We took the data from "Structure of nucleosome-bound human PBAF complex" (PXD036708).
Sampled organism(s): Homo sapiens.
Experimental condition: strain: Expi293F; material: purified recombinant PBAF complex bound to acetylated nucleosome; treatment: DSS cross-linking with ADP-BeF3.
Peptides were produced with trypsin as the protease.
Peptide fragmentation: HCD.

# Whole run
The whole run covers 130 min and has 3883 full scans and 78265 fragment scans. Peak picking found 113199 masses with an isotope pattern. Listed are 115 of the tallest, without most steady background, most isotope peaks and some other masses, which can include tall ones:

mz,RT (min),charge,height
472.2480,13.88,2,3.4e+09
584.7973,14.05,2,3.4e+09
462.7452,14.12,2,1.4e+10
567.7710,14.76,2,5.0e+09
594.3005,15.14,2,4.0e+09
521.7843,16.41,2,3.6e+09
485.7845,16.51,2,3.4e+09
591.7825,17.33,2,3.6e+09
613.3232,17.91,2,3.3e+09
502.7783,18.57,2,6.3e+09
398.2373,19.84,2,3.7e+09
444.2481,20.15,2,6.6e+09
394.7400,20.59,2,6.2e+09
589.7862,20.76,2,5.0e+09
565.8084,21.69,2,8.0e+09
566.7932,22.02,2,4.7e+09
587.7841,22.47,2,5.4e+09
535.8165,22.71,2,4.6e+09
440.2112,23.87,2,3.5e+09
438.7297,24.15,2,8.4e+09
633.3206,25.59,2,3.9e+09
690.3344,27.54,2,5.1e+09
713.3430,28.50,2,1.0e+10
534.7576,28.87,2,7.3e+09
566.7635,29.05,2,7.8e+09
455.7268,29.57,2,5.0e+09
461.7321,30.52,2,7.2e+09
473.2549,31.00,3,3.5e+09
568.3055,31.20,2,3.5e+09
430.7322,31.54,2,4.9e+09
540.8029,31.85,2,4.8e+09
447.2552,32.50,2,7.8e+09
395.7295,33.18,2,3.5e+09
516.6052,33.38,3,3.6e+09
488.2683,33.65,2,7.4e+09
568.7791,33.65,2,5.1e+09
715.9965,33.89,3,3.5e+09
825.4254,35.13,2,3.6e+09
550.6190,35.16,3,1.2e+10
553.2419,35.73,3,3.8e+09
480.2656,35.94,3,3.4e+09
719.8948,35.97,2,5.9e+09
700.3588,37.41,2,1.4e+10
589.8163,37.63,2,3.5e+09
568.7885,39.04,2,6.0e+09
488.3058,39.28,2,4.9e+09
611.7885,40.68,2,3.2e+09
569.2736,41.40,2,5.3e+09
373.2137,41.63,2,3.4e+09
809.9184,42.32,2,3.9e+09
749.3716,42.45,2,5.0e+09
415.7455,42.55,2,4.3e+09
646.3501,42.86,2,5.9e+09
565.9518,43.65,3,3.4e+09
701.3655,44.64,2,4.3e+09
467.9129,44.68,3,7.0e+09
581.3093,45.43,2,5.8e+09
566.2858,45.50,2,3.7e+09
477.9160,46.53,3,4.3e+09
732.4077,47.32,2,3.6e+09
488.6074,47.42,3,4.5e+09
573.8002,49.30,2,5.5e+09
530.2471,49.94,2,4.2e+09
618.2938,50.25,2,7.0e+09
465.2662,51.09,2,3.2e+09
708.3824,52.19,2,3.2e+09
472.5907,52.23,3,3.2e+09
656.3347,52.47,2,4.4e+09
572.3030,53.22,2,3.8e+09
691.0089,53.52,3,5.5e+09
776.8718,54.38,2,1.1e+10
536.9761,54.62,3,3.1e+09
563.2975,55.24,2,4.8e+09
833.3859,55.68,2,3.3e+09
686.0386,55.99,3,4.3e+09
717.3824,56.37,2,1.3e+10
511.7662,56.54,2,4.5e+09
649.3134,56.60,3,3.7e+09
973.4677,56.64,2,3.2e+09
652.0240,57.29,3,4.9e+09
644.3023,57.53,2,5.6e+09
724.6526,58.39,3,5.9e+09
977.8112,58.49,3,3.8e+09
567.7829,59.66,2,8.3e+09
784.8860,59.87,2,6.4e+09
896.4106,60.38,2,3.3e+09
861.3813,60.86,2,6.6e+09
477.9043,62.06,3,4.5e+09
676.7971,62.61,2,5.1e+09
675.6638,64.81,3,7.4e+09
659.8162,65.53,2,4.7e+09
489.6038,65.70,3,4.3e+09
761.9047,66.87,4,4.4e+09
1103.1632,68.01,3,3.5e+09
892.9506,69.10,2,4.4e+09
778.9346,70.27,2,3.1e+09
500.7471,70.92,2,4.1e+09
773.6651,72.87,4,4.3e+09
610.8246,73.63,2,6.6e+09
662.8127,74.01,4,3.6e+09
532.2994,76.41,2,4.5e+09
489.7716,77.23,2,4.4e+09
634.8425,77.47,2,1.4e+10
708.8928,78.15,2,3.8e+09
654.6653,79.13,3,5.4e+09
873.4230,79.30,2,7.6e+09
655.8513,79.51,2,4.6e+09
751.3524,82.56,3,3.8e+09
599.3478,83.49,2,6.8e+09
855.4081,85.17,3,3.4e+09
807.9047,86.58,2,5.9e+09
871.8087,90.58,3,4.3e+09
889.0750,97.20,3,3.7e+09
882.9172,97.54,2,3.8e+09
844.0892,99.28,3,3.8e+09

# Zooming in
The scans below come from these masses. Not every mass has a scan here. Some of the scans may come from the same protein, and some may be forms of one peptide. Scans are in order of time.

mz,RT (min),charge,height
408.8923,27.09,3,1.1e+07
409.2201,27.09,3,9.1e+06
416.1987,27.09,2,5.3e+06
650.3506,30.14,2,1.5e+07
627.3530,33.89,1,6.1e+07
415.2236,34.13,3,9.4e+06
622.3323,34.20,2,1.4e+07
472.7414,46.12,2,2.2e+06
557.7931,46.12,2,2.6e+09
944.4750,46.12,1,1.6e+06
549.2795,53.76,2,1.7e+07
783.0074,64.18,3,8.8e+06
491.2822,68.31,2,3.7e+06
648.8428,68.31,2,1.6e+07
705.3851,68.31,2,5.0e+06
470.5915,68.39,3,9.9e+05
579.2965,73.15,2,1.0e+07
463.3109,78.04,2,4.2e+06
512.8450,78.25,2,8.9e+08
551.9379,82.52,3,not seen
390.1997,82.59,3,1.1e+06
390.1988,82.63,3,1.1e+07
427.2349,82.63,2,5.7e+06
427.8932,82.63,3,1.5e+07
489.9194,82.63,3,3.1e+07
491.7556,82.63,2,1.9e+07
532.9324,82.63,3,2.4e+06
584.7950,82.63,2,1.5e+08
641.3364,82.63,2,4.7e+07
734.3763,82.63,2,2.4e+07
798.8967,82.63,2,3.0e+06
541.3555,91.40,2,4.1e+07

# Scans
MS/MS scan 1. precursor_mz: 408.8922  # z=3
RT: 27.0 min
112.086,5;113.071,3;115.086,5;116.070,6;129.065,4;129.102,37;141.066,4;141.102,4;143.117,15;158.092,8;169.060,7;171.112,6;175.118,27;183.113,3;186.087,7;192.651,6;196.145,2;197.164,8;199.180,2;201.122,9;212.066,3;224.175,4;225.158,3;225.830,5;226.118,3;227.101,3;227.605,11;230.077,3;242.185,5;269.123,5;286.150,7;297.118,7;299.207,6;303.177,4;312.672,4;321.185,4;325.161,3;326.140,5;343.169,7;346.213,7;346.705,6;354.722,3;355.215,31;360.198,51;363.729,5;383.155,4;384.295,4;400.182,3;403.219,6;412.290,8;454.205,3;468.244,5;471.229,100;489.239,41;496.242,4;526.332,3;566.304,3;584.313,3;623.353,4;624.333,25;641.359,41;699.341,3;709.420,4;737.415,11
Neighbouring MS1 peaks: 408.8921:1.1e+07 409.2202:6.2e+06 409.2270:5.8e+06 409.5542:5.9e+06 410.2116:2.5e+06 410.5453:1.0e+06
What it could be:
* KLGINDIE(-h2o)GQR [probable]
Peak annotations: {"y1": 175.12, "y2": 303.18, "y3": 360.20, "y4": 471.23, "y5": 584.31, "y6": 699.34, "b2": 242.19, "b3": 299.21, "b4": 412.29, "b5": 526.33, "b6": 641.36, "b6++": 321.19, "y1-NH3": 158.09, "y2-NH3": 286.15, "y3-NH3": 343.17, "y4-NH3": 454.21, "y4-NH3++": 227.61, "y5-H2O": 566.30, "b2-H2O": 224.18, "b2-NH3": 225.16, "b3-H2O++": 141.10, "b6-H2O": 623.35, "b6-NH3": 624.33, "b6-NH3++": 312.67, "b7-NH3": 737.42, "a4": 384.30, "prec-NH3+++": 403.22, "E(-h2o)G-CO internal": 141.07, "LG-CO internal": 143.12, "E(-h2o)G internal": 169.06, "LG internal": 171.11, "GQ internal": 186.09, "ND internal": 230.08, "E(-h2o)GQ internal": 297.12, "GIND internal": 400.18, "R-NH3 immonium": 112.09}

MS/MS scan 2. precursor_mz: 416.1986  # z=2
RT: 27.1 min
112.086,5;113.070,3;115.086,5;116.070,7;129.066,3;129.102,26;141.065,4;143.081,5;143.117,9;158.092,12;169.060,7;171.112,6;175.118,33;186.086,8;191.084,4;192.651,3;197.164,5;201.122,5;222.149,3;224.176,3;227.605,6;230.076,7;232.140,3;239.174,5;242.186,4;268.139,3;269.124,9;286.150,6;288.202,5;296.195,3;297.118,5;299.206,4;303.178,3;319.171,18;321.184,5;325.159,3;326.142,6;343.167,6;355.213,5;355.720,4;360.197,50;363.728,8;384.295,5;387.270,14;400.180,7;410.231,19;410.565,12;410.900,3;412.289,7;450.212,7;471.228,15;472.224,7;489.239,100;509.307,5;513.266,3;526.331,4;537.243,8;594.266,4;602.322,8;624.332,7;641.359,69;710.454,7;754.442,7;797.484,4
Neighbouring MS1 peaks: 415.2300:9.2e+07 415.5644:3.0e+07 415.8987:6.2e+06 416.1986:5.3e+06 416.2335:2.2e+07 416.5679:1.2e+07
Relative to scan 1, the neutral mass is about 393.27 Da lighter. The two peak together, so the shorter may have broken off the longer in the ion source. Recurring here: that scan's y1, y2 and y3.
What it could be:
* NDIEGQR [secure]
Peak annotations: {"y1": 175.12, "y2": 303.18, "y3": 360.20, "y4": 489.24, "y5": 602.32, "b2": 230.08, "y1-NH3": 158.09, "y2-NH3": 286.15, "y4-H2O": 471.23, "R-NH3 immonium": 112.09}

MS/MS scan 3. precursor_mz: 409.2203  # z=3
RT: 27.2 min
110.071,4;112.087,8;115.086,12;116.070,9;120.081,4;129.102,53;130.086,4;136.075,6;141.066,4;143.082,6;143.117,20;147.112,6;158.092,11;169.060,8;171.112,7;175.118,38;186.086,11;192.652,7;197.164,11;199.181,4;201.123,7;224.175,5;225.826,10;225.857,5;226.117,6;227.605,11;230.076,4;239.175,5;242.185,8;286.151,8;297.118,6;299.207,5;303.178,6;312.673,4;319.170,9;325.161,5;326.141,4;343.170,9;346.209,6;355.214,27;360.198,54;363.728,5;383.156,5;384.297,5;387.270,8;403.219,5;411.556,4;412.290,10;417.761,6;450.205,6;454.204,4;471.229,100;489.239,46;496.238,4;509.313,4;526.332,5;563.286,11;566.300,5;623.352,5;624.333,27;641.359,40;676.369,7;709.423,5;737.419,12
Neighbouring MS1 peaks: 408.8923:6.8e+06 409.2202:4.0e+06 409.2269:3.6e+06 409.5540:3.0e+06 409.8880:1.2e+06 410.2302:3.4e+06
What it could be: unknown

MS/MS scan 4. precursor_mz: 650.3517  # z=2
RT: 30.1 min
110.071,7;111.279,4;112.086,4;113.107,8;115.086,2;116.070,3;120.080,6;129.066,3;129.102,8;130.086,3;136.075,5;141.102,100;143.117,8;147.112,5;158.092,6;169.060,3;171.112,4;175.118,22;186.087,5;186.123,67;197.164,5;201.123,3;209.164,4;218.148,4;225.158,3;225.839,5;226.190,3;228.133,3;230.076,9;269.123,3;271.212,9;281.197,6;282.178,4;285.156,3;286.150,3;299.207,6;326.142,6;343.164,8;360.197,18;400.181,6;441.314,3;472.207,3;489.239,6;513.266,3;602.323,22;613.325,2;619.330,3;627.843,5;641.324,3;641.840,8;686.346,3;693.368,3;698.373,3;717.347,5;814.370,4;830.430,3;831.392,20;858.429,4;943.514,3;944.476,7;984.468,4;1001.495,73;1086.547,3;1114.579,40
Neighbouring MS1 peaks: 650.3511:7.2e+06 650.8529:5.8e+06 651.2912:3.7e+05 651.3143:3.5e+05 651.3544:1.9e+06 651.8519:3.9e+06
Compared with scan 2, the neutral mass is about 468.31 Da heavier. Recurring here: that scan's y1, y3, y4 and y5. Shifted by that mass: scan 2's b2 to 698.37 (b6 here).
What it could be:
* (cam)-KLGINDIEGQR [favoured]
* K(cam)LGINDIEGQR [outside chance]
Peak annotations for the leading candidate: {"y1": 175.12, "y3": 360.20, "y4": 489.24, "y5": 602.32, "y6": 717.35, "y7": 831.39, "y8": 944.48, "y9": 1001.50, "y10": 1114.58, "b1": 186.12, "b2": 299.21, "b6": 698.37, "y1-NH3": 158.09, "y2-NH3": 286.15, "y7-NH3": 814.37, "y9-NH3": 984.47, "b2-H2O": 281.20, "b2-NH3": 282.18, "a2": 271.21, "prec-NH3++": 641.84, "LG-CO internal": 143.12, "LG internal": 171.11, "GQ internal": 186.09, "IN internal": 228.13, "ND internal": 230.08, "GIN internal": 285.16, "GIND internal": 400.18, "R-NH3 immonium": 112.09}

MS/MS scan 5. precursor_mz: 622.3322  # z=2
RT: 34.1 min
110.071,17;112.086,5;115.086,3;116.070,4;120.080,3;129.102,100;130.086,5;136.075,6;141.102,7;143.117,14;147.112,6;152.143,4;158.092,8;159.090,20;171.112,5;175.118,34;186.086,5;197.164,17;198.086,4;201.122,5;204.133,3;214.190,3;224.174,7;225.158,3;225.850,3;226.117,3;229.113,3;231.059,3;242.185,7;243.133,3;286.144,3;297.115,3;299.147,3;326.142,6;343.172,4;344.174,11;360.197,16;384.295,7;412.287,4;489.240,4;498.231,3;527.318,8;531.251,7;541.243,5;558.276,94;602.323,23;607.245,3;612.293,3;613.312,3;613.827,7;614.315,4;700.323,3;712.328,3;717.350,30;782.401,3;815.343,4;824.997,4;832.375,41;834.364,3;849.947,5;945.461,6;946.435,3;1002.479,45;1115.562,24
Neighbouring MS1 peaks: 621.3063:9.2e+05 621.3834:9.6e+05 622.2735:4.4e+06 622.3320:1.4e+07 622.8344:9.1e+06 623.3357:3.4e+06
Compared with scan 1, this peptide measures about 19.00 Da heavier. Recurring here: scan 1's b2, b4, y1 and y3.
What it could be:
* KLGIN(deam)DIEGQR [secure]
Peak annotations: {"y1": 175.12, "y3": 360.20, "y4": 489.24, "y5": 602.32, "y6": 717.35, "y7": 832.38, "y8": 945.46, "y9": 1002.48, "y10": 1115.56, "b2": 242.19, "b4": 412.29, "b5": 527.32, "y1-NH3": 158.09, "y3-NH3": 343.17, "y6-NH3": 700.32, "y7-NH3": 815.34, "b2-H2O": 224.17, "b2-NH3": 225.16, "a2": 214.19, "a4": 384.30, "LG-CO internal": 143.12, "LG internal": 171.11, "GQ internal": 186.09, "N(deam)D internal": 231.06, "IE internal": 243.13, "R-NH3 immonium": 112.09}

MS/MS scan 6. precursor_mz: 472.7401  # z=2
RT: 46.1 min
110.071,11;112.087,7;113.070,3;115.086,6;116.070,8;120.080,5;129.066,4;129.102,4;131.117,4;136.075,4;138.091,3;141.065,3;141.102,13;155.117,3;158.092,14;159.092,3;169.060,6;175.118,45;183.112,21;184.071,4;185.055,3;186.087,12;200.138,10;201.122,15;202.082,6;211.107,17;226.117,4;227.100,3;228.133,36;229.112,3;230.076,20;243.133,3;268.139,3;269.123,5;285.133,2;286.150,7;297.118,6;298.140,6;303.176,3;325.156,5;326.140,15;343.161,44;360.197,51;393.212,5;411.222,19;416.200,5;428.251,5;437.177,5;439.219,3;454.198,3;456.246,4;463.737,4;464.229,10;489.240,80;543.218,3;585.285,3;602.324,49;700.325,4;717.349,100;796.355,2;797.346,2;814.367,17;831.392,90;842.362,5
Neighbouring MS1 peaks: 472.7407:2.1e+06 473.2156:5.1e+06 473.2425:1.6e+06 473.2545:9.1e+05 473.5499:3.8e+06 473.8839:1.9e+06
Against scan 2, this peptide measures about 113.08 Da heavier. Recurring here: scan 2's y1, y2, y3, y4 and y5. Moved by the same mass: scan 2's b2 to 343.16 (b3 here).
What it could be:
* INDIEGQR [secure]
Peak annotations: {"y1": 175.12, "y2": 303.18, "y3": 360.20, "y4": 489.24, "y5": 602.32, "y6": 717.35, "y7": 831.39, "y7++": 416.20, "b2": 228.13, "b3": 343.16, "b4": 456.25, "b5": 585.29, "y1-NH3": 158.09, "y2-NH3": 286.15, "y6-NH3": 700.33, "y7-NH3": 814.37, "b2-NH3": 211.11, "b4-NH3": 439.22, "a2": 200.14, "a4": 428.25, "prec-H2O++": 463.74, "prec-NH3++": 464.23, "GQ internal": 186.09, "ND-CO internal": 202.08, "ND internal": 230.08, "IE internal": 243.13, "R-NH3 immonium": 112.09}

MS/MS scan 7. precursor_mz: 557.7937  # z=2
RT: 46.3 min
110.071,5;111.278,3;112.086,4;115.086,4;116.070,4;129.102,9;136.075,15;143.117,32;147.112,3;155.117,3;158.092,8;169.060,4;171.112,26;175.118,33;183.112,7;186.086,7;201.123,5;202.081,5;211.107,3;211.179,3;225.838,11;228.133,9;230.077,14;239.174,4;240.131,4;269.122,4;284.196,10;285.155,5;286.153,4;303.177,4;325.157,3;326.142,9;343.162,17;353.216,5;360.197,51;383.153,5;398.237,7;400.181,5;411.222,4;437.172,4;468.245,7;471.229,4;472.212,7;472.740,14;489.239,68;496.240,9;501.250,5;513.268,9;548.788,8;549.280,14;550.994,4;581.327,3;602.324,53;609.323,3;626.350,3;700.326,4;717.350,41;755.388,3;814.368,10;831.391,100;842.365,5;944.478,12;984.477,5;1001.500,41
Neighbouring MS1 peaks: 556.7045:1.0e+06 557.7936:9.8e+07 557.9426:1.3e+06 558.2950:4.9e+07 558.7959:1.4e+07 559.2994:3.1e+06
Compared with scan 6, the neutral mass is about 170.11 Da heavier. The two peak together, so the shorter may have broken off the longer in the ion source. Shared peaks include that scan's y1, y2, y3, y4, y5, y6 and y7. Moved by the same mass, divided by the ion's charge: that scan's b2 to 398.24 (b4 here), b3 to 513.27 (b5 here), b4 to 626.35 (b6 here), b5 to 755.39 (b7 here), y7++ to 501.25 (y9++ here).
What it could be:
* LGINDIEGQR [secure]
Peak annotations: {"y1": 175.12, "y2": 303.18, "y3": 360.20, "y4": 489.24, "y5": 602.32, "y6": 717.35, "y7": 831.39, "y8": 944.48, "y8++": 472.74, "y9": 1001.50, "y9++": 501.25, "b2": 171.11, "b3": 284.20, "b4": 398.24, "b5": 513.27, "b6": 626.35, "b7": 755.39, "y1-NH3": 158.09, "y2-NH3": 286.15, "y4-H2O": 471.23, "y4-NH3": 472.21, "y6-NH3": 700.33, "y7-NH3": 814.37, "y9-NH3": 984.48, "b5-NH3": 496.24, "b6-NH3": 609.32, "a2": 143.12, "prec-H2O++": 548.79, "prec-NH3++": 549.28, "GQ internal": 186.09, "ND-CO internal": 202.08, "IN internal": 228.13, "ND internal": 230.08, "GIN internal": 285.16, "IND internal": 343.16, "GIND internal": 400.18, "R-NH3 immonium": 112.09}

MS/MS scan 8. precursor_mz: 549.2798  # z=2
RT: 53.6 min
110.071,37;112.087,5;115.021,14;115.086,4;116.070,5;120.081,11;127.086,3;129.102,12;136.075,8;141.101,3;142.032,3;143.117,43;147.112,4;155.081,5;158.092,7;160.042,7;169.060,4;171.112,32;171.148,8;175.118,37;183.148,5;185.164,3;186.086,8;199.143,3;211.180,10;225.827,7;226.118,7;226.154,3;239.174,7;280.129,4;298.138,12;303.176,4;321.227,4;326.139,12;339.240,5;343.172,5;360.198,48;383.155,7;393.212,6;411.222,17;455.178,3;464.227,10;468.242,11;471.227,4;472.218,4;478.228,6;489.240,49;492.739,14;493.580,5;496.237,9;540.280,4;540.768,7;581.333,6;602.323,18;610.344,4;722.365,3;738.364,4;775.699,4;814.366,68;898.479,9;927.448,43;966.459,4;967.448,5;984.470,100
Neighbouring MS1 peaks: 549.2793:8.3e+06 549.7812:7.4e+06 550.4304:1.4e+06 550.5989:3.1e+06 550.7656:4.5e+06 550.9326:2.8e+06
Relative to scan 7, the neutral mass is about 17.03 Da lighter. Shared peaks include that scan's b2, y1, y2, y3, y4 and y5. Moved by the same mass, divided by the ion's charge: that scan's b5 to 496.24, b7 to 738.36, y7 to 814.37, y8 to 927.45, y8++ to 464.23.
What it could be:
* LGIN(-nh3)DIEGQR [favoured]
Peak annotations: {"y1": 175.12, "y2": 303.18, "y3": 360.20, "y4": 489.24, "y5": 602.32, "y7": 814.37, "y8": 927.45, "y8++": 464.23, "y9": 984.47, "y9++": 492.74, "b2": 171.11, "b5": 496.24, "b7": 738.36, "y1-NH3": 158.09, "y3-NH3": 343.17, "y4-H2O": 471.23, "y4-NH3": 472.22, "y9-H2O": 966.46, "y9-NH3": 967.45, "b5-H2O": 478.23, "a2": 143.12, "a5": 468.24, "prec-H2O++": 540.28, "prec-NH3++": 540.77, "GQ internal": 186.09, "GIN(-nh3)D internal": 383.16, "N(-nh3)DIE internal": 455.18, "R-NH3 immonium": 112.09}

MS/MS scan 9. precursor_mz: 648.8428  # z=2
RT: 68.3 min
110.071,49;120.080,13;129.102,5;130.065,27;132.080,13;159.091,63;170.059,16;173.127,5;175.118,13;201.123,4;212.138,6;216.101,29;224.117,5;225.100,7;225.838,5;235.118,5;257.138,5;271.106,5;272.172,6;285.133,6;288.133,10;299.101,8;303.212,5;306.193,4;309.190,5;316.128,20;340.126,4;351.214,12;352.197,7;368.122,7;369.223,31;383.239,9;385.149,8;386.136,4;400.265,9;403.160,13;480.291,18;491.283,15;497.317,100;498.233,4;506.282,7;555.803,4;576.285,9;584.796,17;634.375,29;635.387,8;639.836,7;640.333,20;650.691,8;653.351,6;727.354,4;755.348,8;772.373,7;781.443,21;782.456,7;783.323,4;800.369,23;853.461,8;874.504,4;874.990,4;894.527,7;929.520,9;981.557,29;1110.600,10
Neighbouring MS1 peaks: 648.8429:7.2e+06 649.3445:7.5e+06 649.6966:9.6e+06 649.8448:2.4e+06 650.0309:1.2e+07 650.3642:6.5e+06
What it could be:
* WESLFHPPRK [secure]
Peak annotations: {"y2": 303.21, "y3": 400.27, "y4": 497.32, "y5": 634.38, "y6": 781.44, "y7": 894.53, "y8": 981.56, "y8++": 491.28, "y9": 1110.60, "y9++": 555.80, "b2": 316.13, "b3": 403.16, "b6": 800.37, "y1-H2O": 129.10, "y3-NH3": 383.24, "y4-NH3": 480.29, "b3-H2O": 385.15, "b4-H2O": 498.23, "a2": 288.13, "a6": 772.37, "prec-H2O++": 639.84, "prec-NH3++": 640.33, "SL-CO internal": 173.13, "SL internal": 201.12, "HP internal": 235.12, "FH-CO internal": 257.14, "FH internal": 285.13, "PPR internal": 351.21, "H immonium": 110.07, "F immonium": 120.08, "W immonium": 159.09}

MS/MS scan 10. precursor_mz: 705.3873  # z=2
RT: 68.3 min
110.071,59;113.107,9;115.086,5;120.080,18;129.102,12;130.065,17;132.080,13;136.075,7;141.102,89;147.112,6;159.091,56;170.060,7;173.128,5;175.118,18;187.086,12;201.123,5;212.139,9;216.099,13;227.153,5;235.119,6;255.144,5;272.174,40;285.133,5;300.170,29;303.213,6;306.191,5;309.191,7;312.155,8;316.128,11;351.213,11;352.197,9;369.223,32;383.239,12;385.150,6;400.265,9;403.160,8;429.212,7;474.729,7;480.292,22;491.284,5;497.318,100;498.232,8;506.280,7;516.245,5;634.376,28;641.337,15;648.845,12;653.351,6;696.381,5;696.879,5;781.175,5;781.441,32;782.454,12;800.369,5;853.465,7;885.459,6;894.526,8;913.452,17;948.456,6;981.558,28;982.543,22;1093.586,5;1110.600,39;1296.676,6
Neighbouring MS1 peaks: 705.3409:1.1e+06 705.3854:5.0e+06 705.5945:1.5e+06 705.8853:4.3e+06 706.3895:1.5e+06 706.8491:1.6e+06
Against scan 9, the neutral mass is about 113.09 Da heavier. The two peak together, so the shorter may have broken off the longer in the ion source. Recurring here: that scan's y3, y4, y5, y6, y7, y8, y8++ and y9. Moved by the same mass: scan 9's b2 to 429.21 (b3 here), b3 to 516.25 (b4 here), b6 to 913.45 (b7 here).
What it could be:
* IWESLFHPPRK [secure]
Peak annotations: {"y1": 147.11, "y2": 303.21, "y3": 400.27, "y4": 497.32, "y5": 634.38, "y6": 781.44, "y7": 894.53, "y8": 981.56, "y8++": 491.28, "y9": 1110.60, "y10": 1296.68, "y10++": 648.85, "b2": 300.17, "b3": 429.21, "b4": 516.25, "b7": 913.45, "y1-H2O": 129.10, "y3-NH3": 383.24, "y4-NH3": 480.29, "b4-H2O": 498.23, "a2": 272.17, "a7": 885.46, "prec-H2O++": 696.38, "prec-NH3++": 696.88, "SL-CO internal": 173.13, "SL internal": 201.12, "HP internal": 235.12, "FH internal": 285.13, "WE internal": 316.13, "PPR internal": 351.21, "WES-H2O internal": 385.15, "WES internal": 403.16, "H immonium": 110.07, "F immonium": 120.08, "W immonium": 159.09}

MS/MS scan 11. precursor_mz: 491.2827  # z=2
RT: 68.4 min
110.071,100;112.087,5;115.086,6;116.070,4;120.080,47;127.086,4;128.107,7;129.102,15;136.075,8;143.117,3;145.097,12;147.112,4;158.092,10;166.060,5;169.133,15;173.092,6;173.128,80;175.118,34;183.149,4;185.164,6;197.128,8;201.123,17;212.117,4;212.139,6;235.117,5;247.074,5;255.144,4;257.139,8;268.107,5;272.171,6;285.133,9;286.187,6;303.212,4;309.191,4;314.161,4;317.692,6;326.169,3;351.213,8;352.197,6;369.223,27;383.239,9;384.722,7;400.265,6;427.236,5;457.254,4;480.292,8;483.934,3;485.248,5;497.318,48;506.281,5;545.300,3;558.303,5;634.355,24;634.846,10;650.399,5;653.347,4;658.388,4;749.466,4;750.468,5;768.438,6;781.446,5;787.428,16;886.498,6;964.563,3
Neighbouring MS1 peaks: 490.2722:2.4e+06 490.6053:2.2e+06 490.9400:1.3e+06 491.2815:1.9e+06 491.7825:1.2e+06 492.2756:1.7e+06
Against scan 9, the neutral mass is about 315.12 Da lighter. The two peak together, so the shorter may have broken off the longer in the ion source. Recurring here: that scan's y2, y3, y4 and y6. Shifted by that mass: scan 9's b6 to 485.25 (b4 here).
What it could be:
* SLFHPPRK [secure]
Peak annotations: {"y1": 147.11, "y2": 303.21, "y3": 400.27, "y4": 497.32, "y5++": 317.69, "y6": 781.45, "b2": 201.12, "b4": 485.25, "y1-H2O": 129.10, "y2-NH3": 286.19, "y3-NH3": 383.24, "y4-NH3": 480.29, "a2": 173.13, "a4": 457.25, "HP internal": 235.12, "FH-CO internal": 257.14, "FH internal": 285.13, "PPR internal": 351.21, "H immonium": 110.07, "R-NH3 immonium": 112.09, "F immonium": 120.08}

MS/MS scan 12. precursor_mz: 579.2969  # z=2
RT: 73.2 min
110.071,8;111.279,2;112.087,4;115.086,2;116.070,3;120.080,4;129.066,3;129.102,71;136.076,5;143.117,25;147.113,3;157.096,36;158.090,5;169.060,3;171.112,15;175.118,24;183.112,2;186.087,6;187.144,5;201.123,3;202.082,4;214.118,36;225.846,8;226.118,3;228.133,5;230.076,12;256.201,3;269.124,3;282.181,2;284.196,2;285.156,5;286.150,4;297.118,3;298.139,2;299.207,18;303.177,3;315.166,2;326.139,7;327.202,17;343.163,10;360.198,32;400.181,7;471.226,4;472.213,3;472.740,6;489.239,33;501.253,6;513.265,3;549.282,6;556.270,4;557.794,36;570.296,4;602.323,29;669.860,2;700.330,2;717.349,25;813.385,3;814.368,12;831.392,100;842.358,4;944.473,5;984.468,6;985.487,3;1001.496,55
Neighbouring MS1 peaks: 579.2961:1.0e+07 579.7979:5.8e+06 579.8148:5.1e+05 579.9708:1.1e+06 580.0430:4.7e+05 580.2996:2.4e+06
Compared with scan 7, the neutral mass is about 43.01 Da heavier. Shared peaks include scan 7's y4, y5, y6, y7, y8, y8++, y9 and y9++. Moved by the same mass: scan 7's b2 to 214.12, b3 to 327.20, b5 to 556.27.
What it could be:
* (carb)-LGINDIEGQR [probable]
Peak annotations: {"y1": 175.12, "y2": 303.18, "y3": 360.20, "y4": 489.24, "y5": 602.32, "y6": 717.35, "y7": 831.39, "y8": 944.47, "y8++": 472.74, "y9": 1001.50, "y9++": 501.25, "b1": 157.10, "b2": 214.12, "b3": 327.20, "b5": 556.27, "y1-NH3": 158.09, "y2-NH3": 286.15, "y4-H2O": 471.23, "y4-NH3": 472.21, "y6-NH3": 700.33, "y7-H2O": 813.39, "y7-NH3": 814.37, "y9-NH3": 984.47, "a1": 129.10, "a3": 299.21, "prec-H2O++": 570.30, "GI-CO internal": 143.12, "GI internal": 171.11, "GQ internal": 186.09, "ND-CO internal": 202.08, "IN internal": 228.13, "ND internal": 230.08, "GIN internal": 285.16, "IND internal": 343.16, "GIND internal": 400.18, "R-NH3 immonium": 112.09}

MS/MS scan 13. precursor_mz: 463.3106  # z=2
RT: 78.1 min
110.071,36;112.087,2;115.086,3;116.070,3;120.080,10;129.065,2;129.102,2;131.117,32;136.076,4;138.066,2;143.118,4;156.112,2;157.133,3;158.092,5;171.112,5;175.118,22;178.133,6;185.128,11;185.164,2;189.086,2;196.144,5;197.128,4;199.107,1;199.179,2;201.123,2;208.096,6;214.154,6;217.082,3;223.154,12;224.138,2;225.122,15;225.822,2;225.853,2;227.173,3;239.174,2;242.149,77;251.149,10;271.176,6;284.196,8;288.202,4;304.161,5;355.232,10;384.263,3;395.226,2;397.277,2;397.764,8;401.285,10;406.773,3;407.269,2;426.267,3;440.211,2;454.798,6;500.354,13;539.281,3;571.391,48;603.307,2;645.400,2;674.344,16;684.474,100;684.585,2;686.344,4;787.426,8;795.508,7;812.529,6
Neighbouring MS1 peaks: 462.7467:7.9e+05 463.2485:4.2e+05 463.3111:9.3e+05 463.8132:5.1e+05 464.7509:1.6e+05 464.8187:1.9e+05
What it could be:
* LQIAVILR [secure]
Peak annotations: {"y1": 175.12, "y2": 288.20, "y3": 401.29, "y4": 500.35, "y5": 571.39, "y6": 684.47, "y7": 812.53, "y7++": 406.77, "b2": 242.15, "b3": 355.23, "b4": 426.27, "y1-NH3": 158.09, "y2-NH3": 271.18, "y3-NH3": 384.26, "y7-NH3": 795.51, "b2-H2O": 224.14, "b2-NH3": 225.12, "a2": 214.15, "prec-NH3++": 454.80, "AV-CO internal": 143.12, "IA-CO internal": 157.13, "AV internal": 171.11, "IA internal": 185.13, "IL-CO internal": 199.18, "IL internal": 227.17, "IAV internal": 284.20, "IAVI internal": 397.28, "R-NH3 immonium": 112.09}

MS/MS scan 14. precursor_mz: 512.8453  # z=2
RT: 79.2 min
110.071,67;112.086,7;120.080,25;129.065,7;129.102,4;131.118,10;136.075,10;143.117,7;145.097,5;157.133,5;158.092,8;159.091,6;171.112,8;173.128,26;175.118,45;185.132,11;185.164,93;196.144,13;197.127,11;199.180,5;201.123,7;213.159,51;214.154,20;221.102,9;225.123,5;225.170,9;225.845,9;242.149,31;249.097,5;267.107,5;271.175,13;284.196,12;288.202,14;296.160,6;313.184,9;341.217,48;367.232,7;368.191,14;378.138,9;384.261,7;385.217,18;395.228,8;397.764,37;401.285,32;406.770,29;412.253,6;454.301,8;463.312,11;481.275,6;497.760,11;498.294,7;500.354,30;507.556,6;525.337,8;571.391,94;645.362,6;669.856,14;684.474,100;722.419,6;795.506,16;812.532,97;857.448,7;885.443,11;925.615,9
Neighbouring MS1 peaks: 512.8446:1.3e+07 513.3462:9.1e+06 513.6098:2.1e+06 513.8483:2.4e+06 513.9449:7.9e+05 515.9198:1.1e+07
Relative to scan 13, this peptide measures about 99.07 Da heavier. Recurring here: that scan's y1, y2, y3, y4, y5, y6, y7 and y7++. Shifted by that mass: scan 13's b2 to 341.22 (b3 here), b3 to 454.30 (b4 here), b4 to 525.34 (b5 here).
What it could be:
* VLQIAVILR [secure]
Peak annotations: {"y1": 175.12, "y2": 288.20, "y3": 401.29, "y4": 500.35, "y5": 571.39, "y6": 684.47, "y7": 812.53, "y7++": 406.77, "y8": 925.62, "y8++": 463.31, "b2": 213.16, "b3": 341.22, "b4": 454.30, "b5": 525.34, "y1-NH3": 158.09, "y2-NH3": 271.18, "y3-NH3": 384.26, "y7-NH3": 795.51, "a2": 185.16, "AV-CO internal": 143.12, "AV internal": 171.11, "LQ-CO internal": 214.15, "LQ internal": 242.15, "IAV internal": 284.20, "QIA internal": 313.18, "QIAV internal": 412.25, "R-NH3 immonium": 112.09}

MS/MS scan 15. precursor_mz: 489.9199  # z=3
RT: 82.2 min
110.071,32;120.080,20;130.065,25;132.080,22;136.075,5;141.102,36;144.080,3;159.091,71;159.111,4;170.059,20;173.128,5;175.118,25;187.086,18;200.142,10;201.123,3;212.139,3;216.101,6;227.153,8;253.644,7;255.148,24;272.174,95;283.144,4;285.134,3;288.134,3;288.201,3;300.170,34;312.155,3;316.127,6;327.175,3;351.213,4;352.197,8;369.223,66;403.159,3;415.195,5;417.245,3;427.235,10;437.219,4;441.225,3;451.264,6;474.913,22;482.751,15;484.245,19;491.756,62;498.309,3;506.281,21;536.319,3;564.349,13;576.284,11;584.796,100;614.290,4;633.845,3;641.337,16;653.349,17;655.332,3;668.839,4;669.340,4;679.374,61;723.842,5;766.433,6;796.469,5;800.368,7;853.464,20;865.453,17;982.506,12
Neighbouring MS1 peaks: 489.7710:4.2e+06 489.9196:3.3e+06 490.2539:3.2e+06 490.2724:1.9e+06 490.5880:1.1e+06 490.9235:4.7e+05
What it could be:
* WIWESLFHPPR [secure]
Peak annotations: {"y1": 175.12, "y3": 369.22, "y4": 506.28, "y4++": 253.64, "y5": 653.35, "y5++": 327.18, "y6": 766.43, "y7": 853.46, "y7++": 427.24, "y8": 982.51, "y8++": 491.76, "y9++": 584.80, "y10++": 641.34, "b2": 300.17, "y2-NH3": 255.15, "y3-H2O": 351.21, "y3-NH3": 352.20, "y8-H2O++": 482.75, "y9-NH3++": 576.28, "prec-NH3+++": 484.25, "SL-CO internal": 173.13, "SL internal": 201.12, "FH internal": 285.13, "WE-CO internal": 288.13, "WE internal": 316.13, "WES internal": 403.16, "H immonium": 110.07, "F immonium": 120.08, "W immonium": 159.09}

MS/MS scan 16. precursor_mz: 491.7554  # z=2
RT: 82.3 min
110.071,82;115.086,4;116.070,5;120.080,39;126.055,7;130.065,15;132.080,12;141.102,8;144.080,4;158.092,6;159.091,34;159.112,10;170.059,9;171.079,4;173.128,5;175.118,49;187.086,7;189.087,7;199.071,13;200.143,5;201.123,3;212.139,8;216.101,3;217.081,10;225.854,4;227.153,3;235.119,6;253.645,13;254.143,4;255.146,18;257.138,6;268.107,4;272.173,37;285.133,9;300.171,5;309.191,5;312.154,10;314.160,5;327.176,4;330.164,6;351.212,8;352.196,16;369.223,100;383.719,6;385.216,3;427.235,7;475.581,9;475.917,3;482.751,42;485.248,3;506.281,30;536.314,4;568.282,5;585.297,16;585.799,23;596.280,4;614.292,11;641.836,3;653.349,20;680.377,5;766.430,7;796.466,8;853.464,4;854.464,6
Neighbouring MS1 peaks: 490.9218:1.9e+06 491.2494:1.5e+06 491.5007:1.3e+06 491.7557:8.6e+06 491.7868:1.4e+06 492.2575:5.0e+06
Against scan 15, this peptide measures about 485.24 Da lighter. The two peak together, so the shorter may have broken off the longer in the ion source. Recurring here: scan 15's y3, y4, y4++, y5, y5++, y6, y7 and y7++.
What it could be:
* ESLFHPPR [secure]
Peak annotations: {"y1": 175.12, "y2": 272.17, "y3": 369.22, "y4": 506.28, "y4++": 253.65, "y5": 653.35, "y5++": 327.18, "y6": 766.43, "y6++": 383.72, "y7": 853.46, "y7++": 427.24, "b2": 217.08, "b3": 330.16, "b5": 614.29, "y1-NH3": 158.09, "y2-NH3": 255.15, "y3-H2O": 351.21, "y3-NH3": 352.20, "b2-H2O": 199.07, "b3-H2O": 312.15, "b5-H2O": 596.28, "a2": 189.09, "prec-H2O++": 482.75, "SL-CO internal": 173.13, "SL internal": 201.12, "HP internal": 235.12, "FH-CO internal": 257.14, "FH internal": 285.13, "SLFH internal": 485.25, "H immonium": 110.07, "F immonium": 120.08}

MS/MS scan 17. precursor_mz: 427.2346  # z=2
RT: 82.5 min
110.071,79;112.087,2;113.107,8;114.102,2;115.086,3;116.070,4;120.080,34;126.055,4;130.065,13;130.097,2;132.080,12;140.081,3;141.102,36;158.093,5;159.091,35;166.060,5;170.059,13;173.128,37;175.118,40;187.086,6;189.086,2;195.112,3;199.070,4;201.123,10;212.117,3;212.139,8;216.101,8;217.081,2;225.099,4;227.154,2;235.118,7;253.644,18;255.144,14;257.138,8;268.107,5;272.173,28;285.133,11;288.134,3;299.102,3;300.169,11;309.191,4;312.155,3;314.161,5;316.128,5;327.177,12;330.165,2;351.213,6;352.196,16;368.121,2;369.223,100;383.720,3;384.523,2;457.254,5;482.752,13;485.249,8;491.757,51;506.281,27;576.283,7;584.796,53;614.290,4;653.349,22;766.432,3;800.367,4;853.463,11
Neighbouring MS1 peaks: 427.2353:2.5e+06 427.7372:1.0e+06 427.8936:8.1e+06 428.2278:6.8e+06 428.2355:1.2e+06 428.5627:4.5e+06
Compared with scan 11, the neutral mass is about 128.10 Da lighter. Recurring here: that scan's b2 and b4. Moved by the same mass, divided by the ion's charge: scan 11's y2 to 175.12 (y1 here), y3 to 272.17 (y2 here), y4 to 369.22 (y3 here), y5++ to 253.64 (y4++ here), y6 to 653.35 (y5 here).
What it could be:
* SLFHPPR [secure]
Peak annotations: {"y1": 175.12, "y2": 272.17, "y3": 369.22, "y4": 506.28, "y4++": 253.64, "y5": 653.35, "y5++": 327.18, "y6": 766.43, "y6++": 383.72, "b2": 201.12, "b4": 485.25, "y1-NH3": 158.09, "y2-NH3": 255.14, "y3-H2O": 351.21, "y3-NH3": 352.20, "a2": 173.13, "a4": 457.25, "prec": 853.46, "PP internal": 195.11, "HP internal": 235.12, "FH-CO internal": 257.14, "FH internal": 285.13, "H immonium": 110.07, "R-NH3 immonium": 112.09, "F immonium": 120.08}

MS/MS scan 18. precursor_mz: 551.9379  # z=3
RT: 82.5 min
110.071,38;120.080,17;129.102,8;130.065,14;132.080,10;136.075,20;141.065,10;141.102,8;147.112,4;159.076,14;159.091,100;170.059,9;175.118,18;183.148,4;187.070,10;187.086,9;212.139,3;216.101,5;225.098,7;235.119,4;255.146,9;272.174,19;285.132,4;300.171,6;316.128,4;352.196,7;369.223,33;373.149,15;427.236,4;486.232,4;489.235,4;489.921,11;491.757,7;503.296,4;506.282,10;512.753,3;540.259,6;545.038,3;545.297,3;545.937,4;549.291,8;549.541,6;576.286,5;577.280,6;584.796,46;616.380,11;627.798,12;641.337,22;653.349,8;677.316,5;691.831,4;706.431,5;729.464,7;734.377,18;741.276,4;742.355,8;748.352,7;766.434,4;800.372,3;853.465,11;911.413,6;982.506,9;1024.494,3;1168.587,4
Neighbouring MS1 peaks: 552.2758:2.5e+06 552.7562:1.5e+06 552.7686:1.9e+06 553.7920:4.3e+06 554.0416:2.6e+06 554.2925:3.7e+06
Relative to scan 15, this peptide measures about 186.05 Da heavier. Recurring here: scan 15's y5, y6, y7, y7++, y8, y8++, y9++ and y10++. Moved by the same mass: that scan's b2 to 486.23 (b4 here).
What it could be:
* GEWIWESLFHPPR [probable]
Peak annotations: {"y1": 175.12, "y2": 272.17, "y3": 369.22, "y4": 506.28, "y5": 653.35, "y6": 766.43, "y7": 853.47, "y7++": 427.24, "y8": 982.51, "y8++": 491.76, "y9": 1168.59, "y9++": 584.80, "y10++": 641.34, "y11++": 734.38, "y11+++": 489.92, "b2": 187.07, "b3": 373.15, "b4": 486.23, "b11++": 691.83, "y2-NH3": 255.15, "y3-NH3": 352.20, "y9-NH3++": 576.29, "a2": 159.08, "prec-H2O+++": 545.94, "HP internal": 235.12, "FH internal": 285.13, "WI internal": 300.17, "EW internal": 316.13, "H immonium": 110.07, "F immonium": 120.08, "W immonium": 159.09}

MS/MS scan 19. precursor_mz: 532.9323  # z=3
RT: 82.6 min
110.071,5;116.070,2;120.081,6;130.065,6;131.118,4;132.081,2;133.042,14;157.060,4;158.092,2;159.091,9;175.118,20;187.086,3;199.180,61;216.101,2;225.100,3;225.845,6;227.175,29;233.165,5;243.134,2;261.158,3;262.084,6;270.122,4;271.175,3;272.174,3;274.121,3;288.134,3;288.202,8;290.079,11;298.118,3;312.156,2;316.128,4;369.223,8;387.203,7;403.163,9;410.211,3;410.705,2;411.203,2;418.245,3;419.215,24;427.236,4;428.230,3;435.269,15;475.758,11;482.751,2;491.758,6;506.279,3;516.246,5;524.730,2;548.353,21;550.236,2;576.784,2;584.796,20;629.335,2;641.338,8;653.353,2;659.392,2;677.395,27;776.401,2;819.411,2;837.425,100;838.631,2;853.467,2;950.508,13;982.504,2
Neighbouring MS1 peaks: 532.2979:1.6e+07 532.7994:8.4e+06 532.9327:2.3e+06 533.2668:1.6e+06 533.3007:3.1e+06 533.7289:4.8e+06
Compared with scan 18, this peptide measures about 57.02 Da lighter. Recurring here: that scan's y4, y5, y7, y7++, y8, y8++, y9++ and y10++. Moved by the same mass: that scan's b3 to 316.13 (b2 here).
What it could be:
* EWIWESLFHPPR [secure]
Peak annotations: {"y1": 175.12, "y2": 272.17, "y3": 369.22, "y4": 506.28, "y5": 653.35, "y7": 853.47, "y7++": 427.24, "y8": 982.50, "y8++": 491.76, "y9++": 584.80, "y10++": 641.34, "b2": 316.13, "y1-NH3": 158.09, "y8-H2O++": 482.75, "b2-H2O": 298.12, "b3-H2O": 411.20, "a2": 288.13, "WES internal": 403.16, "IWES internal": 516.25, "H immonium": 110.07, "F immonium": 120.08, "W immonium": 159.09}

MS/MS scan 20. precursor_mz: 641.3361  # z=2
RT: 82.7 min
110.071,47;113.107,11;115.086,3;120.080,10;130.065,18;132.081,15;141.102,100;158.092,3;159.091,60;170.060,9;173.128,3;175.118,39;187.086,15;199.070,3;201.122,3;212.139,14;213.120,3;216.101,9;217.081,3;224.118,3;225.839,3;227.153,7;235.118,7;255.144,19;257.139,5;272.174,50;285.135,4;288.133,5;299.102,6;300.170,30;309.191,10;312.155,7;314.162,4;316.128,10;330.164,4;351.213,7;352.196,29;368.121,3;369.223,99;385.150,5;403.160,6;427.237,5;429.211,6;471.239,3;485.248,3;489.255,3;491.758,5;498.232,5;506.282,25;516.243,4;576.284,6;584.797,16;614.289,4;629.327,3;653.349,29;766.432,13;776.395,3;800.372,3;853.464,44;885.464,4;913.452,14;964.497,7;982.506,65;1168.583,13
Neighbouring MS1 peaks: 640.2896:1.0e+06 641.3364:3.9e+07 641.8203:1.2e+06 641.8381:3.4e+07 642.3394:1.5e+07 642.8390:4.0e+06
Relative to scan 10, the neutral mass is about 128.10 Da lighter. The peaks in common include that scan's b2, b3, b4 and b7. Moved by the same mass: that scan's y4 to 369.22 (y3 here), y5 to 506.28 (y4 here), y6 to 653.35 (y5 here), y7 to 766.43 (y6 here), y8 to 853.46 (y7 here).
What it could be:
* IWESLFHPPR [secure]
Peak annotations: {"y1": 175.12, "y2": 272.17, "y3": 369.22, "y4": 506.28, "y5": 653.35, "y6": 766.43, "y7": 853.46, "y7++": 427.24, "y8": 982.51, "y8++": 491.76, "y9": 1168.58, "y9++": 584.80, "b2": 300.17, "b3": 429.21, "b4": 516.24, "b5": 629.33, "b6": 776.40, "b7": 913.45, "y1-NH3": 158.09, "y2-NH3": 255.14, "y3-H2O": 351.21, "y3-NH3": 352.20, "y4-NH3": 489.26, "y8-H2O": 964.50, "y9-NH3++": 576.28, "b4-H2O": 498.23, "a7": 885.46, "SL-CO internal": 173.13, "ES-H2O internal": 199.07, "SL internal": 201.12, "ES internal": 217.08, "HP internal": 235.12, "FH-CO internal": 257.14, "FH internal": 285.14, "WE-CO internal": 288.13, "ESL-H2O internal": 312.16, "WE internal": 316.13, "ESL internal": 330.16, "WES-H2O internal": 385.15, "WES internal": 403.16, "SLFH internal": 485.25, "H immonium": 110.07, "F immonium": 120.08, "W immonium": 159.09}

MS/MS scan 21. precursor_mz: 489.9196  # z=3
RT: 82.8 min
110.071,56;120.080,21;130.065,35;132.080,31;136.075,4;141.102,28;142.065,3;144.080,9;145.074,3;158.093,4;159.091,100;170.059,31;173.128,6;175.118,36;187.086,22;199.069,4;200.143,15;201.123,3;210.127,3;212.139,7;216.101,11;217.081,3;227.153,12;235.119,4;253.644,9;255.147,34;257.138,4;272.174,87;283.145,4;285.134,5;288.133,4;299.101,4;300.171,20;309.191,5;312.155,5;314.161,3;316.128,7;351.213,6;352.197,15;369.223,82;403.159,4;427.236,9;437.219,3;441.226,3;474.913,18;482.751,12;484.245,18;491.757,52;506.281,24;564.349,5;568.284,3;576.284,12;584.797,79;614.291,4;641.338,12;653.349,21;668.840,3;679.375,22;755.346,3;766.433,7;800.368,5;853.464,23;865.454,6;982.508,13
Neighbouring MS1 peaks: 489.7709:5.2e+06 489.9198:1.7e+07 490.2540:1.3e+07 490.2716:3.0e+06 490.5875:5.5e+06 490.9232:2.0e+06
The same precursor as scan 15. Shared peaks include that scan's y5, y6, y7, y7++, y8, y8++, y9++ and y10++.
What it could be:
* WIWESLFHPPR [secure]
Peak annotations: {"y1": 175.12, "y2": 272.17, "y3": 369.22, "y4": 506.28, "y4++": 253.64, "y5": 653.35, "y6": 766.43, "y7": 853.46, "y7++": 427.24, "y8": 982.51, "y8++": 491.76, "y9++": 584.80, "y10++": 641.34, "b2": 300.17, "y1-NH3": 158.09, "y2-NH3": 255.15, "y3-H2O": 351.21, "y3-NH3": 352.20, "y8-H2O++": 482.75, "y9-NH3++": 576.28, "prec-NH3+++": 484.25, "SL-CO internal": 173.13, "ES-H2O internal": 199.07, "SL internal": 201.12, "ES internal": 217.08, "HP internal": 235.12, "FH-CO internal": 257.14, "FH internal": 285.13, "WE-CO internal": 288.13, "WE internal": 316.13, "WES internal": 403.16, "H immonium": 110.07, "F immonium": 120.08, "W immonium": 159.09}

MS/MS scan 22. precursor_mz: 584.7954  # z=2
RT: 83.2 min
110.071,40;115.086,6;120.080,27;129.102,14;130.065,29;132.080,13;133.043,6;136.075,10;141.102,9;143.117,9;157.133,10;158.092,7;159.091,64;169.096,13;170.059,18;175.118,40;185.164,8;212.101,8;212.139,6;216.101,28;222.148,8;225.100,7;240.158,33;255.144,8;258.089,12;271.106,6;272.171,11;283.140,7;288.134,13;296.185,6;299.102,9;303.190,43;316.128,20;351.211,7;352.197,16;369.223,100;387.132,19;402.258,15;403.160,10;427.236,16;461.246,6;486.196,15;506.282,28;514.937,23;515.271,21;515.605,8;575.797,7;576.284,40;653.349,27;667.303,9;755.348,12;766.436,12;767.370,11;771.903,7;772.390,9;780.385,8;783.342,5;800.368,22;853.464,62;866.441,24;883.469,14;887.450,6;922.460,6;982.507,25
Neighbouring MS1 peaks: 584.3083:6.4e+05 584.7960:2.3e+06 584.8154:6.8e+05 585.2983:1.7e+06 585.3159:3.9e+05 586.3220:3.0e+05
Relative to scan 20, this peptide measures about 113.08 Da lighter. The two peak together, so the shorter may have broken off the longer in the ion source. Shared peaks include scan 20's y2, y3, y4, y5, y6, y7, y7++ and y8. Shifted by that mass: scan 20's b3 to 316.13 (b2 here), b4 to 403.16 (b3 here), b7 to 800.37 (b6 here).
What it could be:
* WESLFHPPR [secure]
Peak annotations: {"y1": 175.12, "y2": 272.17, "y3": 369.22, "y4": 506.28, "y5": 653.35, "y6": 766.44, "y7": 853.46, "y7++": 427.24, "y8": 982.51, "b2": 316.13, "b3": 403.16, "b6": 800.37, "y1-NH3": 158.09, "y2-NH3": 255.14, "y3-H2O": 351.21, "y3-NH3": 352.20, "a2": 288.13, "prec-H2O++": 575.80, "prec-NH3++": 576.28, "H immonium": 110.07, "F immonium": 120.08, "W immonium": 159.09}

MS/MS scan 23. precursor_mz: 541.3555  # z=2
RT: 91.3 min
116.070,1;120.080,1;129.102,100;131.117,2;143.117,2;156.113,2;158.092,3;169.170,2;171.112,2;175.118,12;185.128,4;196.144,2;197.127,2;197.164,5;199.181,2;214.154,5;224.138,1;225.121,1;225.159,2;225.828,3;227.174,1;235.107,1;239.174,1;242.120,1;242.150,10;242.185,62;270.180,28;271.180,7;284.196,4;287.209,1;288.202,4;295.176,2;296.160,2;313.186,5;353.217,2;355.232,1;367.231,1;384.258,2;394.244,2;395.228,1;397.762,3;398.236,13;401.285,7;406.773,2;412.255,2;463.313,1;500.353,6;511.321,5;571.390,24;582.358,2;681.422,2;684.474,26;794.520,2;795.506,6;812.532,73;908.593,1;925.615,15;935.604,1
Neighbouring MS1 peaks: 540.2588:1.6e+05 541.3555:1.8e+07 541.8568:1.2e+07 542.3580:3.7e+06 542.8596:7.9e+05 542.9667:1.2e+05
Relative to scan 14, the neutral mass is about 57.02 Da heavier. Shared peaks include that scan's y3, y4, y5, y6, y7, y7++, y8 and y8++. Shifted by that mass: scan 14's b2 to 270.18, b3 to 398.24, b4 to 511.32, b5 to 582.36.
What it could be:
* (cam)-VLQIAVILR [probable]
Peak annotations: {"y1": 175.12, "y2": 288.20, "y3": 401.29, "y4": 500.35, "y5": 571.39, "y6": 684.47, "y7": 812.53, "y7++": 406.77, "y8": 925.62, "y8++": 463.31, "b2": 270.18, "b3": 398.24, "b4": 511.32, "b5": 582.36, "b6": 681.42, "y1-NH3": 158.09, "y3-NH3": 384.26, "y7-NH3": 795.51, "y8-NH3": 908.59, "a1": 129.10, "a2": 242.19, "AV-CO internal": 143.12, "AV internal": 171.11, "IA internal": 185.13, "IL-CO internal": 199.18, "LQ-CO internal": 214.15, "IL internal": 227.17, "LQ internal": 242.15, "IAV internal": 284.20, "QIA internal": 313.19, "LQI internal": 355.23, "QIAV internal": 412.26}

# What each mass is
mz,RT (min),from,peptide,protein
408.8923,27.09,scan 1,KLGINDIE(-h2o)GQR,ARID2
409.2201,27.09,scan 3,no label,-
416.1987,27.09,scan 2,NDIEGQR,ARID2
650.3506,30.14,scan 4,(cam)-KLGINDIEGQR (site uncertain),ARID2
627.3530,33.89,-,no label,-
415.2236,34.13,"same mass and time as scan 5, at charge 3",KLGIN(deam)DIEGQR,ARID2
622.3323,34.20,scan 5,KLGIN(deam)DIEGQR,ARID2
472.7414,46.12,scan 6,INDIEGQR,ARID2
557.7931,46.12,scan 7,LGINDIEGQR,ARID2
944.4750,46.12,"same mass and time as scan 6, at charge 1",INDIEGQR,ARID2
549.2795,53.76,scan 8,LGIN(-nh3)DIEGQR (uncertain),"ARID2, if the peptide is right"
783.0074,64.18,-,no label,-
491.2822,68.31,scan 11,SLFHPPRK,ARID2
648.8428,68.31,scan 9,WESLFHPPRK,ARID2
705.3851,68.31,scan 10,IWESLFHPPRK,ARID2
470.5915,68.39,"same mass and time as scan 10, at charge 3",IWESLFHPPRK,ARID2
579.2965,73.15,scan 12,(carb)-LGINDIEGQR,ARID2
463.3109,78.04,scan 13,LQIAVILR,ARID2
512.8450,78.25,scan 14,VLQIAVILR,ARID2
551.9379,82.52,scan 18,GEWIWESLFHPPR,ARID2
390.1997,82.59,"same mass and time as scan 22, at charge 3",WESLFHPPR,ARID2
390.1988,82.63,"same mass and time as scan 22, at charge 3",WESLFHPPR,ARID2
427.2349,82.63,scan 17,SLFHPPR,ARID2
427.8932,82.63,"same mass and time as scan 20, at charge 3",IWESLFHPPR,ARID2
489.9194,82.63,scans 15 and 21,WIWESLFHPPR,ARID2
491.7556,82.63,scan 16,ESLFHPPR,ARID2
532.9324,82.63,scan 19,EWIWESLFHPPR,ARID2
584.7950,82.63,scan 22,WESLFHPPR,ARID2
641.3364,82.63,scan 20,IWESLFHPPR,ARID2
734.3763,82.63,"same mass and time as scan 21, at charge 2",WIWESLFHPPR,ARID2
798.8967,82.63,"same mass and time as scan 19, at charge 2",EWIWESLFHPPR,ARID2
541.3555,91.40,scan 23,(cam)-VLQIAVILR,ARID2

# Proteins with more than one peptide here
- Scans 1, 2, 4, 5, 6, 7, 9, 10, 11, 12, 13, 14, 15, 16, 17, 18, 19, 20, 21, 22 and 23: 16 peptides of AT-rich interactive domain-containing protein 2 (ARID2, Q68CP9). These scans cover residues 262-294 of its 1835 residues. Scan 8 may belong here too.